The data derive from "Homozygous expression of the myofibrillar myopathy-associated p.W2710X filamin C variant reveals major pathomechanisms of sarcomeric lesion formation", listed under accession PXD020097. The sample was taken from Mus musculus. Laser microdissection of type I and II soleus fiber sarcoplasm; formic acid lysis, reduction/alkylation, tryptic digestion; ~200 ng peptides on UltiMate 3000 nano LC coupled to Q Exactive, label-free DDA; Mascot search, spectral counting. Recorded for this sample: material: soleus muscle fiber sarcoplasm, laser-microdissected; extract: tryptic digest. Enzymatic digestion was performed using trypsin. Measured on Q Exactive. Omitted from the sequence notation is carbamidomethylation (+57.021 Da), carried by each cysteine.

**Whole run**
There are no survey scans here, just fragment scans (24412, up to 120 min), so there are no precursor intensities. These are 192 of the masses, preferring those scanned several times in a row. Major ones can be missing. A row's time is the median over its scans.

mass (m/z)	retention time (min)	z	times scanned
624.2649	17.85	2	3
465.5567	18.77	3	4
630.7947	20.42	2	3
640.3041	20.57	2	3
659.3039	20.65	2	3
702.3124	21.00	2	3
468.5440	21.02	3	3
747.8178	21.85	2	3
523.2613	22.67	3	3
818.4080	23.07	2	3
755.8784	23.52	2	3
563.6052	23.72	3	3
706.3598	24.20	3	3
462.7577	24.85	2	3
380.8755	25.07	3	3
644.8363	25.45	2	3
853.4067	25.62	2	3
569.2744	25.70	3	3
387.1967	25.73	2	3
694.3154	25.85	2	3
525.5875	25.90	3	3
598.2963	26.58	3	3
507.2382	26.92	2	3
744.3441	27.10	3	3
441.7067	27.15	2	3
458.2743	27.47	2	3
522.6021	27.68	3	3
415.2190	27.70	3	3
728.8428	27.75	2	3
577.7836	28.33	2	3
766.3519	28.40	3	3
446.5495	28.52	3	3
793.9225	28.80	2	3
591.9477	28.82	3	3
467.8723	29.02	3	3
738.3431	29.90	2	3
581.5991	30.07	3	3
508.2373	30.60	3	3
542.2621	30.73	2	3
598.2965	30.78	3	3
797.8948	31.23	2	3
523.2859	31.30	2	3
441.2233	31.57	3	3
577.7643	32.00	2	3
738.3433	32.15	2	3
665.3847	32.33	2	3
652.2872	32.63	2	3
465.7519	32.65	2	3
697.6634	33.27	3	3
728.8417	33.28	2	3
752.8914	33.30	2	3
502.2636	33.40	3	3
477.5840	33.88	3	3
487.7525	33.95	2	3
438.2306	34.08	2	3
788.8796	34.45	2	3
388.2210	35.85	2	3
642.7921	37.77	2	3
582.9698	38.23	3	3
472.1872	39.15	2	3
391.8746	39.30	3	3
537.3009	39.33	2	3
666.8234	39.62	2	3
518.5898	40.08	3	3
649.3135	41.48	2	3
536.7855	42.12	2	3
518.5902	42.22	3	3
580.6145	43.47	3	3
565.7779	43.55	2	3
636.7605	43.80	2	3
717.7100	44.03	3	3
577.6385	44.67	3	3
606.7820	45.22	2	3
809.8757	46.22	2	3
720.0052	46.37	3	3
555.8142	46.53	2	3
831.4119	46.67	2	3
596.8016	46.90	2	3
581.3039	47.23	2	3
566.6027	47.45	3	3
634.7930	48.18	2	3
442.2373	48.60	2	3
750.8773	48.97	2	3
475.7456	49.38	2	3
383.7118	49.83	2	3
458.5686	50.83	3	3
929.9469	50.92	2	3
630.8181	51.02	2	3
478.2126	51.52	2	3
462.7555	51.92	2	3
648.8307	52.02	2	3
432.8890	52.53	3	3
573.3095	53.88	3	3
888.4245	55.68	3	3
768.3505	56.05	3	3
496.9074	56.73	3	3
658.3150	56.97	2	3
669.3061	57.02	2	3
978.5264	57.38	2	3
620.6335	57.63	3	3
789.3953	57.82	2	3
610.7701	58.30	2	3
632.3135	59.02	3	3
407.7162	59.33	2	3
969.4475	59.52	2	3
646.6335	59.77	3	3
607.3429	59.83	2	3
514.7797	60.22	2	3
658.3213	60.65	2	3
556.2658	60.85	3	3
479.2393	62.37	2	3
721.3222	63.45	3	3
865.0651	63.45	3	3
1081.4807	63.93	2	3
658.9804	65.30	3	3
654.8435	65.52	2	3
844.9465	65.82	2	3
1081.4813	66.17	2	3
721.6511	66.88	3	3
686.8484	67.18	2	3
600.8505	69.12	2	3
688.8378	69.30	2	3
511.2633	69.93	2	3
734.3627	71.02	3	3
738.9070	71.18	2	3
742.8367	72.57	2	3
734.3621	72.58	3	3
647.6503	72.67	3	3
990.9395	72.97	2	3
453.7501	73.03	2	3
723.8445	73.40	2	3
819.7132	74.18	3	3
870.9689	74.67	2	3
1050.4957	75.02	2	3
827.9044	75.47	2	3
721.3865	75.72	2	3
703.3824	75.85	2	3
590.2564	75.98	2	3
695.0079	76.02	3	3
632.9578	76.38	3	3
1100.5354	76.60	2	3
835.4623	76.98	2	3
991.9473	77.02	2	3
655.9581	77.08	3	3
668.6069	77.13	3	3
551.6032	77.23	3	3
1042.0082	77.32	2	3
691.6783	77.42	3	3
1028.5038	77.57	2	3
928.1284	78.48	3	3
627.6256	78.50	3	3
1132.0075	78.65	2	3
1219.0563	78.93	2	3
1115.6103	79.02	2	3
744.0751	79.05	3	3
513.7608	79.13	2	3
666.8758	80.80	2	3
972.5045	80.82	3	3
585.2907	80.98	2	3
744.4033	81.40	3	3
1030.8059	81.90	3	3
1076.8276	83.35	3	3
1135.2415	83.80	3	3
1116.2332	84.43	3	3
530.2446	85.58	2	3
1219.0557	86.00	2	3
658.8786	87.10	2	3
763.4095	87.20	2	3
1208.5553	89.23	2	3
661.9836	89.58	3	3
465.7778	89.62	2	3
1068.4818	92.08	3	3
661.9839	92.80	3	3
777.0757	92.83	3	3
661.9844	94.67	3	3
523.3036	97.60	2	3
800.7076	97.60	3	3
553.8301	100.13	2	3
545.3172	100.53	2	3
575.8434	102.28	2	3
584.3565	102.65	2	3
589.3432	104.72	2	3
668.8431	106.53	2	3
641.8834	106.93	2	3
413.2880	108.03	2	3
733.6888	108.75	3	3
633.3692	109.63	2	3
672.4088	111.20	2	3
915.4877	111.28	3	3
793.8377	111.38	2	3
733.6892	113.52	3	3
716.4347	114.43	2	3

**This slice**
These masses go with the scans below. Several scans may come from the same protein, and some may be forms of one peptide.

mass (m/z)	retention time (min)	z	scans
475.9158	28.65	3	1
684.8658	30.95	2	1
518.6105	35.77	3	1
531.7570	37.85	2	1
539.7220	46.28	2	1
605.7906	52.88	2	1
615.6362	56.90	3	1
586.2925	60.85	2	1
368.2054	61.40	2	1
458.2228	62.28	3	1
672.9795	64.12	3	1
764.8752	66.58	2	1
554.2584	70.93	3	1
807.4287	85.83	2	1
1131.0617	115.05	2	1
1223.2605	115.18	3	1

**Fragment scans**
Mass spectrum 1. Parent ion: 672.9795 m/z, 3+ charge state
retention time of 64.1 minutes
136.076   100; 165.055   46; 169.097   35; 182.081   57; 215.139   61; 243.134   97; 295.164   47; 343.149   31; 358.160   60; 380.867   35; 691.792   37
Proposed peptides: {"IEDMAMM[Oxidation]THLHEPAVLY": 0.25, "IEDMAM[Oxidation]MTHLHEPAVLY": 0.25, "IEDMAMMTHLHEP[Oxidation]AVLY": 0.10, "IEDM[Oxidation]AMMTHLHEPAVLY": 0.10}
Source protein: Myosin-2 (Myh2, G3UW82) (or a close relative), if the peptide is right
Annotated peaks (best match):
y1: 182.081
y2: 295.164
b2: 243.134
b3: 358.160
a2: 215.139
int(PA): 169.097
imm(Y): 136.076

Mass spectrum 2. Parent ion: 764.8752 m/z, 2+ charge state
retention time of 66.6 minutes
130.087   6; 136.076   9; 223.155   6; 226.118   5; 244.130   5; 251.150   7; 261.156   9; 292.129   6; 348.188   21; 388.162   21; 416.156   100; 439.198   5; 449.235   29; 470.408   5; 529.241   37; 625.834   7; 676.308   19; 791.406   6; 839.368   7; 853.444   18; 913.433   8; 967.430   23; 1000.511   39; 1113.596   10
Proposed peptides: {"[Formyl]-SYHIFYQITSNK": 0.85}
Source protein: Myosin-2 (Myh2, G3UW82) (or a close relative)
Annotated peaks:
y2: 261.156
y3: 348.188
y4: 449.235
y7: 853.444
y8: 1000.511
y9: 1113.596
y10²⁺: 625.834
b3: 416.156
b4: 529.241
b5: 676.308
b6: 839.368
b7: 967.430
y1-NH3: 130.087
y2-NH3: 244.130
a3: 388.162
int(HI-CO): 223.155
int(HI): 251.150
int(YQ): 292.129
int(FYQ): 439.198
imm(Y): 136.076

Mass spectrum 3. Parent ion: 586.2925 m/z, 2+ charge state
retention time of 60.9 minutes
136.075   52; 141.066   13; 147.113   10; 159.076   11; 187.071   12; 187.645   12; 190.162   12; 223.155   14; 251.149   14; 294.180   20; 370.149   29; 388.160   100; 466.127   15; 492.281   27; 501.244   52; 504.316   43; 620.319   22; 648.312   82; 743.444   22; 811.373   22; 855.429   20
Proposed peptides: {"SYHIFYQIT": 0.95}
Source protein: Myosin-2 (Myh2, G3UW82) (or a close relative)
Annotated peaks:
b3: 388.160
b4: 501.244
b5: 648.312
b6: 811.373
b3-H2O: 370.149
a5: 620.319
int(HI-CO): 223.155
int(HI): 251.149
imm(Y): 136.075

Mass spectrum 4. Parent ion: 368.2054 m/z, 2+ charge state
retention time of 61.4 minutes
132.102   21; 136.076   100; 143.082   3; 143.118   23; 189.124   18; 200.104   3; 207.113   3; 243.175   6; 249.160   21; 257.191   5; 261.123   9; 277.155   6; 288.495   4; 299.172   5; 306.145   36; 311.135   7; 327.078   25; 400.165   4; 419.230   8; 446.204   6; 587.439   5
Proposed peptides: {"AAYLQGL": 0.95}
Source protein: Myosin-2 (Myh2, G3UW82)
Annotated peaks:
y1: 132.102
y2: 189.124
b2: 143.082
b3: 306.145
b4: 419.230
y3-H2O: 299.172
int(YL-CO): 249.160
int(YL): 277.155
imm(Y): 136.076

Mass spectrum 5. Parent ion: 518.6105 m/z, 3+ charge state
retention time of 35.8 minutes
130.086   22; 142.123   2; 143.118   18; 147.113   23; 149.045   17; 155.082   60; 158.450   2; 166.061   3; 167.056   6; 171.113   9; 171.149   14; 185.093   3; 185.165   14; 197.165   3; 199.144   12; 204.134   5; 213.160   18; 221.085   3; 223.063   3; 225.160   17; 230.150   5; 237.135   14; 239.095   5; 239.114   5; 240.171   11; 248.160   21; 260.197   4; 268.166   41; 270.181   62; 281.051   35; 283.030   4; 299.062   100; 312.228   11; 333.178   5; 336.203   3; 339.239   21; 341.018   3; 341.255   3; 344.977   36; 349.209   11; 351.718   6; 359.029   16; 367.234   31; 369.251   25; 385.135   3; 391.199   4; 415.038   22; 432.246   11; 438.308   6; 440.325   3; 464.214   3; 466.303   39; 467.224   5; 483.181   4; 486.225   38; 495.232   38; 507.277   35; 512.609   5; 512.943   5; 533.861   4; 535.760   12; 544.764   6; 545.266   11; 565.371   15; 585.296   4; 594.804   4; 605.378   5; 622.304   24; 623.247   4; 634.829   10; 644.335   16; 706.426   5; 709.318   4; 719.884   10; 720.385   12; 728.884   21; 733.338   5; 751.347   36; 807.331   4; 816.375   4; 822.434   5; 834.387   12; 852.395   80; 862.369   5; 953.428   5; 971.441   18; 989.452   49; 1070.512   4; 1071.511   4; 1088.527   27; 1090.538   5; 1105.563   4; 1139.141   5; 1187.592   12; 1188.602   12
Proposed peptides: {"PGLVVVHTEDGTTTK": 0.99}
Source protein: ATP synthase F(1) complex subunit delta, mitochondrial (Atp5f1d, Q9D3D9)
Annotated peaks:
y1: 147.113
y2: 248.160
y3: 349.209
y5: 507.277
y6: 622.304
y7: 751.347
y8: 852.395
y9: 989.452
y9²⁺: 495.232
y10: 1088.527
y10²⁺: 544.764
y11: 1187.592
y14²⁺: 728.884
b2: 155.082
b3: 268.166
b4: 367.234
b5: 466.303
b6: 565.371
b7²⁺: 351.718
y1-NH3: 130.086
y2-H2O: 230.150
y4-H2O: 432.246
y7-H2O: 733.338
y8-H2O: 834.387
y9-H2O: 971.441
y9-H2O²⁺: 486.225
y10-H2O: 1070.512
y10-H2O²⁺: 535.760
y11-H2O²⁺: 585.296
y12-H2O²⁺: 634.829
y14-H2O²⁺: 719.884
a3: 240.171
a4: 339.239
a5: 438.308
precursor-H2O³⁺: 512.609
int(GL-CO): 143.118
int(GL): 171.113
int(VV-CO): 171.149
int(LV-CO): 185.165
int(VV): 199.144
int(LV): 213.160
int(VH): 237.135
int(HT): 239.114
int(GLV): 270.181
int(LVV): 312.228
int(VVH): 336.203
int(GLVV): 369.251
int(VHTE): 467.224
int(HTED): 483.181
precursor-H2O³⁺ M+1: 512.943
y14-H2O²⁺ M+1: 720.385
y10-H2O M+1: 1071.511
y11 M+1: 1188.602

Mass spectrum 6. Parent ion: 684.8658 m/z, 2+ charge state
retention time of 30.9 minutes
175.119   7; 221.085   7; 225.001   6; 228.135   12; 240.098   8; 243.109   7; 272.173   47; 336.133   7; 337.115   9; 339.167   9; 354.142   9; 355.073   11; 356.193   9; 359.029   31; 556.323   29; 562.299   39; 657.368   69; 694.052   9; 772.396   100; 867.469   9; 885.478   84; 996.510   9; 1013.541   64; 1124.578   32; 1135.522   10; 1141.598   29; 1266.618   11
Proposed peptides: {"INQQLDTK[Formyl]QPR": 0.90}
Source protein: Myosin-2 (Myh2, G3UW82) (or a close relative)
Annotated peaks:
y1: 175.119
y2: 272.173
y4: 556.323
y5: 657.368
y6: 772.396
y7: 885.478
y8: 1013.541
y9: 1141.598
b2: 228.135
b3: 356.193
y7-H2O: 867.469
y8-NH3: 996.510
y9-NH3: 1124.578
y9-H2O²⁺: 562.299
b3-NH3: 339.167
int(NQ): 243.109

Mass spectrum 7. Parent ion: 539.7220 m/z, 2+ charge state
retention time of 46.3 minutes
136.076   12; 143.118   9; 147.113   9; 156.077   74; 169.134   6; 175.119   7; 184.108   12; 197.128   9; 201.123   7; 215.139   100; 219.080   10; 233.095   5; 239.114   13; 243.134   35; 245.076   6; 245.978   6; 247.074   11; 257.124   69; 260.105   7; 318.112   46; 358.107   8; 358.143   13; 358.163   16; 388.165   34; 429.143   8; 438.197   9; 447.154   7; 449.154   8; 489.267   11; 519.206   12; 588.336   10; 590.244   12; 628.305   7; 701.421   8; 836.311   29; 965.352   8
Proposed peptides: {"IEDMAMMTH": 0.50, "LEDMAMMTH": 0.50}
Source protein: Myosin-2 (Myh2, G3UW82) (or a close relative)
Annotated peaks (best match):
y1: 156.077
y2: 257.124
y3: 388.165
y4: 519.206
y4²⁺: 260.105
y5: 590.244
y7: 836.311
y8: 965.352
b2: 243.134
b3: 358.163
y2-H2O: 239.114
a2: 215.139
int(DM-CO): 219.080
int(MT): 233.095
int(ED): 245.076
int(DM): 247.074
int(DMA): 318.112
int(EDMA): 447.154
int(DMAM): 449.154

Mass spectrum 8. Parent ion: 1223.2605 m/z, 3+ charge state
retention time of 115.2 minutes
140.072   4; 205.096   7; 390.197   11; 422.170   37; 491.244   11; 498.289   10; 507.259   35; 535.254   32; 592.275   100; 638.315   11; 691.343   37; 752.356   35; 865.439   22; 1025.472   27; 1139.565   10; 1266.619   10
Proposed peptides: {"[Gln->pyro-Glu]-QYFIGVLDIAGFEIFDFNSLEQLCINFTNEK": 0.90}
Source protein: Myosin-2 (Myh2, G3UW82) (or a close relative)
Annotated peaks:
y3: 390.197
y4: 491.244
y5: 638.315
y6: 752.356
y7: 865.439
y8: 1025.472
y10: 1266.619
b3: 422.170
b4: 535.254
b5: 592.275
b6: 691.343
a4: 507.259
int(GF): 205.096

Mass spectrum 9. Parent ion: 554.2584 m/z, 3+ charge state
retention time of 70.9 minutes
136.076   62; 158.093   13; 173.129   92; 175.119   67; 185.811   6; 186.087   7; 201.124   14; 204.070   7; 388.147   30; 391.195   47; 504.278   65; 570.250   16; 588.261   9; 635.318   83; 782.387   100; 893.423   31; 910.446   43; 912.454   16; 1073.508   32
Proposed peptides: {"SISDNAYQFMLTDR": 0.99}
Source protein: Myosin-2 (Myh2, G3UW82) (or a close relative)
Annotated peaks:
y1: 175.119
y3: 391.195
y4: 504.278
y5: 635.318
y6: 782.387
y7: 910.446
y8: 1073.508
b2: 201.124
b6: 588.261
y1-NH3: 158.093
y7-NH3: 893.423
b6-H2O: 570.250
a2: 173.129
int(NA): 186.087
int(SDNA): 388.147
imm(Y): 136.076

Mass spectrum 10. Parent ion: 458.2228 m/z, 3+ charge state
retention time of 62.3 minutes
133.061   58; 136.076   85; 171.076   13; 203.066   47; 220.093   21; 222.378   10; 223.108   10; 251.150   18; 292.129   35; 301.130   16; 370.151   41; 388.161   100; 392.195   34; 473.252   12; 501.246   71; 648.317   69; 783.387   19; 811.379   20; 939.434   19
Against scan 3, this peptide measures about 201.08 Da heavier. Shared peaks include that scan's b3, b4, b5 and b6.
Proposed peptides: {"SYHIFYQITSN": 0.99}
Source protein: Myosin-2 (Myh2, G3UW82) (or a close relative)
Annotated peaks:
y1: 133.061
y2: 220.093
b3: 388.161
b4: 501.246
b5: 648.317
b6: 811.379
b7: 939.434
y2-NH3: 203.066
b3-H2O: 370.151
a2: 223.108
a4: 473.252
a6: 783.387
int(HI): 251.150
int(YQ): 292.129
int(YH): 301.130
imm(Y): 136.076

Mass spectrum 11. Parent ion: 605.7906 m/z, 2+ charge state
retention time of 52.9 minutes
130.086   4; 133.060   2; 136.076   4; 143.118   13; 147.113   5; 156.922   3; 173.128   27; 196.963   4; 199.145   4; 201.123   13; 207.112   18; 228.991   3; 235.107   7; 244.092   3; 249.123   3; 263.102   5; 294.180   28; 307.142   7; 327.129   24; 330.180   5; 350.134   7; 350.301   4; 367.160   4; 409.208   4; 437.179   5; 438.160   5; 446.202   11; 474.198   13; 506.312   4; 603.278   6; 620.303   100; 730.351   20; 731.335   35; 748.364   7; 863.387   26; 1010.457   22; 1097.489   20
Proposed peptides: {"LSFDQPNDFK": 0.99}
Source protein: Basement membrane-specific heparan sulfate proteoglycan core protein (Hspg2, E9PZ16)
Annotated peaks:
y1: 147.113
y2: 294.180
y3: 409.208
y5: 620.303
y6: 748.364
y7: 863.387
y8: 1010.457
y9: 1097.489
b2: 201.123
y1-NH3: 130.086
y5-NH3: 603.278
y6-H2O: 730.351
y6-NH3: 731.335
b3-H2O: 330.180
a2: 173.128
int(SF-CO): 207.112
int(SF): 235.107
int(DQ): 244.092
int(FD): 263.102
int(PND): 327.129
int(SFD): 350.134
int(PNDF): 474.198

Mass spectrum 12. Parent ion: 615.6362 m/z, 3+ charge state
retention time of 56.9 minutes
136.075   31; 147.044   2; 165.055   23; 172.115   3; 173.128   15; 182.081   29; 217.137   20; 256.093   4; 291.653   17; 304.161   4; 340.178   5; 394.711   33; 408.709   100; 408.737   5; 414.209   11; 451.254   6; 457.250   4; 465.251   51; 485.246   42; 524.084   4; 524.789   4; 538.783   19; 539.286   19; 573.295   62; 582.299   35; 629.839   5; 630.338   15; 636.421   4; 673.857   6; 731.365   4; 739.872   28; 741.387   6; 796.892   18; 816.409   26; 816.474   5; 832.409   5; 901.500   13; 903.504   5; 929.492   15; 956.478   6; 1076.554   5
Proposed peptides: {"RQEAPPHIFSISDNAY": 0.99}
Source protein: Myosin-2 (Myh2, G3UW82) (or a close relative)
Annotated peaks:
y1: 182.081
b3: 414.209
b4: 485.246
b5: 582.299
b5²⁺: 291.653
b6²⁺: 340.178
b7: 816.409
b7²⁺: 408.709
b8: 929.492
b8²⁺: 465.251
b9: 1076.554
b9²⁺: 538.783
b13²⁺: 739.872
b14²⁺: 796.892
b15²⁺: 832.409
b10-H2O²⁺: 573.295
b11-H2O²⁺: 629.839
b13-NH3²⁺: 731.365
a4: 457.250
a8: 901.500
imm(Y): 136.075
b9²⁺ M+1: 539.286

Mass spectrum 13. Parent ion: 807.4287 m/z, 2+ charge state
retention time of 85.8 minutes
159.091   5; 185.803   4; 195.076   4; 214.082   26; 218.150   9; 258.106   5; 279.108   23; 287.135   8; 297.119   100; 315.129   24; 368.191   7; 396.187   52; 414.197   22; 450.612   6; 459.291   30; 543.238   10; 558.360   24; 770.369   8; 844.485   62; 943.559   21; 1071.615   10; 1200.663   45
Proposed peptides: {"[Formyl]-GQTVEQVTNAVGALAK": 0.90}
Source protein: Myosin-2 (Myh2, G3UW82)
Annotated peaks:
y2: 218.150
y5: 459.291
y6: 558.360
y9: 844.485
y10: 943.559
y11: 1071.615
y12: 1200.663
b2: 214.082
b3: 315.129
b4: 414.197
b5: 543.238
b7: 770.369
b3-H2O: 297.119
b4-H2O: 396.187
a3: 287.135
int(EQ): 258.106

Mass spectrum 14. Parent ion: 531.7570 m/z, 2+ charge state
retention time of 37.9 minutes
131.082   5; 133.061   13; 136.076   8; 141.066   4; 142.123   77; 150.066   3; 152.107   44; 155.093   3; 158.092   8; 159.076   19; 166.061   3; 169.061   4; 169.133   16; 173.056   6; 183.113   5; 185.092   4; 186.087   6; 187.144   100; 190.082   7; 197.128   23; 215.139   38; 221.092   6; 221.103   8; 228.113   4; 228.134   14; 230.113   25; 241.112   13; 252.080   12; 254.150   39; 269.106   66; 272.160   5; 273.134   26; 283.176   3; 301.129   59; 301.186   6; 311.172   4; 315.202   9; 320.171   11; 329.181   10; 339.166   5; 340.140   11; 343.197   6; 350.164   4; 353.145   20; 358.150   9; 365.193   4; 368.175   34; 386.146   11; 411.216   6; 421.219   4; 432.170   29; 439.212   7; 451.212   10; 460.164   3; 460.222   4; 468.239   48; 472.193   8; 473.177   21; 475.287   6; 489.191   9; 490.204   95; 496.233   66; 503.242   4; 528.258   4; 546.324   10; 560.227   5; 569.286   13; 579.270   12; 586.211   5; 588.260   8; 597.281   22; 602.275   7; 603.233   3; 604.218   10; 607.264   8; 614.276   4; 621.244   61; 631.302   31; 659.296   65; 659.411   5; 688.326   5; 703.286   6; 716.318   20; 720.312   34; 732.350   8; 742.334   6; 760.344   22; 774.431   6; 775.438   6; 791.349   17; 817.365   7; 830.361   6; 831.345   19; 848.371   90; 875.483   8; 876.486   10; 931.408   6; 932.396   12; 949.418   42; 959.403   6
Proposed peptides: {"LTGAVMHYGN": 0.99}
Source protein: Myosin-2 (Myh2, G3UW82) (or a close relative)
Annotated peaks:
y1: 133.061
y2: 190.082
y3: 353.145
y4: 490.204
y5: 621.244
y6: 720.312
y7: 791.349
y8: 848.371
y9: 949.418
b2: 215.139
b3: 272.160
b4: 343.197
y2-NH3: 173.056
y4-H2O: 472.193
y4-NH3: 473.177
y5-NH3: 604.218
y6-NH3: 703.286
y8-NH3: 831.345
y9-H2O: 931.408
y9-NH3: 932.396
b2-H2O: 197.128
b3-H2O: 254.150
a2: 187.144
a4: 315.202
int(GAV): 228.134
int(TGA): 230.113
int(TGAV): 329.181
int(HYG): 358.150
int(VMH): 368.175
int(MHY): 432.170
int(AVMH): 439.212
int(MHYG): 489.191
imm(Y): 136.076

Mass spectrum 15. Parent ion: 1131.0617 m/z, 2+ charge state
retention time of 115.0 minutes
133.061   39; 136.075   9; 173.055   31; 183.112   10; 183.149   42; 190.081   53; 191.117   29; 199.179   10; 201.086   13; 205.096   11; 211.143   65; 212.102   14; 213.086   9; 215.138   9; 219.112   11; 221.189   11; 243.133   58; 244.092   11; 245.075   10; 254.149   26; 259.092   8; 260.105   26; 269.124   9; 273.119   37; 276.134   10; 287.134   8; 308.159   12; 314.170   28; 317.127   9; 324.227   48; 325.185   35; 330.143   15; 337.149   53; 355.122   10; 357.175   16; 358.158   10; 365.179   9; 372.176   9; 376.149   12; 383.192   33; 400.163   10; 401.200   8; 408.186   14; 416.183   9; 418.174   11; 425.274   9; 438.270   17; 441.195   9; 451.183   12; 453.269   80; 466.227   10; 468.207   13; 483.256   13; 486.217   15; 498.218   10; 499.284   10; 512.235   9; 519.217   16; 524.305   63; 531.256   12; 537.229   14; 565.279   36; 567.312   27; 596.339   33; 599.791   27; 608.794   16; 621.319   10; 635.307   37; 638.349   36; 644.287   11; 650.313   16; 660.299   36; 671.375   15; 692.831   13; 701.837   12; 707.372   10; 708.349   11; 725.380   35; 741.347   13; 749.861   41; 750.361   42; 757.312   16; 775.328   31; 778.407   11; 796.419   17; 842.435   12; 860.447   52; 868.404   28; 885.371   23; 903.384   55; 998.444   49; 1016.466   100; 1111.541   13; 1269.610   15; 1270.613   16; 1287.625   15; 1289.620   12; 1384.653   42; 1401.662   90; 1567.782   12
Proposed peptides: {"MQGTLEDQIISANPLLEAFGN": 0.99}
Source protein: Myosin-2 (Myh2, G3UW82) (or a close relative)
Annotated peaks:
y1: 133.061
y2: 190.081
y3: 337.149
y4: 408.186
y5: 537.229
y6: 650.313
y8: 860.447
b2: 260.105
b3: 317.127
b4: 418.174
b5: 531.256
b6: 660.299
b7: 775.328
b8: 903.384
b9: 1016.466
b12: 1287.625
b13: 1401.662
y2-NH3: 173.055
y5-H2O: 519.217
y8-H2O: 842.435
b4-H2O: 400.163
b7-H2O: 757.312
b8-H2O: 885.371
b10-H2O: 1111.541
b12-H2O: 1269.610
int(QGT-H2O): 269.124
int(SAN): 273.119
int(AFG): 276.134
int(QGT): 287.134
int(LEA): 314.170
int(PLL): 324.227
int(NPL): 325.185
int(DQI): 357.175
int(LED): 358.158
int(GTLE): 401.200
int(NPLL): 438.270
int(PLLE): 453.269
int(LEDQ): 486.217
int(PLLEA): 524.305
int(PLLEAF): 671.375
b12-H2O M+1: 1270.613

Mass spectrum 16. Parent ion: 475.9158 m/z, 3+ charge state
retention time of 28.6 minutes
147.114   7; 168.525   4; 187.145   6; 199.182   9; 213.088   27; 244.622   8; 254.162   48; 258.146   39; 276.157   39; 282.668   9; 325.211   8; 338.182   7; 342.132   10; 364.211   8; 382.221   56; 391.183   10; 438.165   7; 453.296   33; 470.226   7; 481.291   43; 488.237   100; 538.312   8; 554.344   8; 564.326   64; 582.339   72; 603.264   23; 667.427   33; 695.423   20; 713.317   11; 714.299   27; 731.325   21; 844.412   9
Proposed peptides: {"RPQVTLQDPDEK": 0.99}
Source protein: NADH-cytochrome b5 reductase 1 (Cyb5r1, Q9DB73)
Annotated peaks:
y1: 147.114
y2: 276.157
y3: 391.183
y4: 488.237
y4²⁺: 244.622
y5: 603.264
y6: 731.325
y7: 844.412
b2: 254.162
b3: 382.221
b4: 481.291
b5: 582.339
b6: 695.423
y2-H2O: 258.146
y4-H2O: 470.226
y6-H2O: 713.317
y6-NH3: 714.299
b3-H2O: 364.211
b5-H2O: 564.326
b5-H2O²⁺: 282.668
a4: 453.296
a5: 554.344
a6: 667.427
int(DP): 213.088
int(PDE): 342.132

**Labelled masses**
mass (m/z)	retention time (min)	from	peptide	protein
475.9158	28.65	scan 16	RPQVTLQDPDEK	Cyb5r1
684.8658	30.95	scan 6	INQQLDTK[Formyl]QPR	Myh2 (or a close relative)
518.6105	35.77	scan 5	PGLVVVHTEDGTTTK	Atp5f1d
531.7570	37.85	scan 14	LTGAVMHYGN	Myh2 (or a close relative)
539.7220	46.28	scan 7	IEDMAMMTH (I or L uncertain)	Myh2 (or a close relative)
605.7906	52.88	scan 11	LSFDQPNDFK	Hspg2
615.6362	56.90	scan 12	RQEAPPHIFSISDNAY	Myh2 (or a close relative)
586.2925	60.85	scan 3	SYHIFYQIT	Myh2 (or a close relative)
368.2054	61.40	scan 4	AAYLQGL	Myh2
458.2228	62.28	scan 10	SYHIFYQITSN	Myh2 (or a close relative)
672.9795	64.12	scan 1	IEDMAMM[Oxidation]THLHEPAVLY (only a guess)	Myh2 (or a close relative), if the peptide is right
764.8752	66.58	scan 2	[Formyl]-SYHIFYQITSNK	Myh2 (or a close relative)
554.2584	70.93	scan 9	SISDNAYQFMLTDR	Myh2 (or a close relative)
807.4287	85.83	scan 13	[Formyl]-GQTVEQVTNAVGALAK	Myh2
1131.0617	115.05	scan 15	MQGTLEDQIISANPLLEAFGN	Myh2 (or a close relative)
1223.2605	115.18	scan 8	[Gln->pyro-Glu]-QYFIGVLDIAGFEIFDFNSLEQLCINFTNEK	Myh2 (or a close relative)

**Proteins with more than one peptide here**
- Scans 2, 3, 4, 6, 7, 8, 9, 10, 12, 13, 14 and 15: 12 peptides of Myosin-2 (Myh2, G3UW82). These scans cover residues 88-96, 148-170, 215-235, 285-296, 355-364, 387-393, 417-432 and 446-487 of its 1942 residues. 10 of the peptides could also come from a close relative. Scan 1 may belong here too.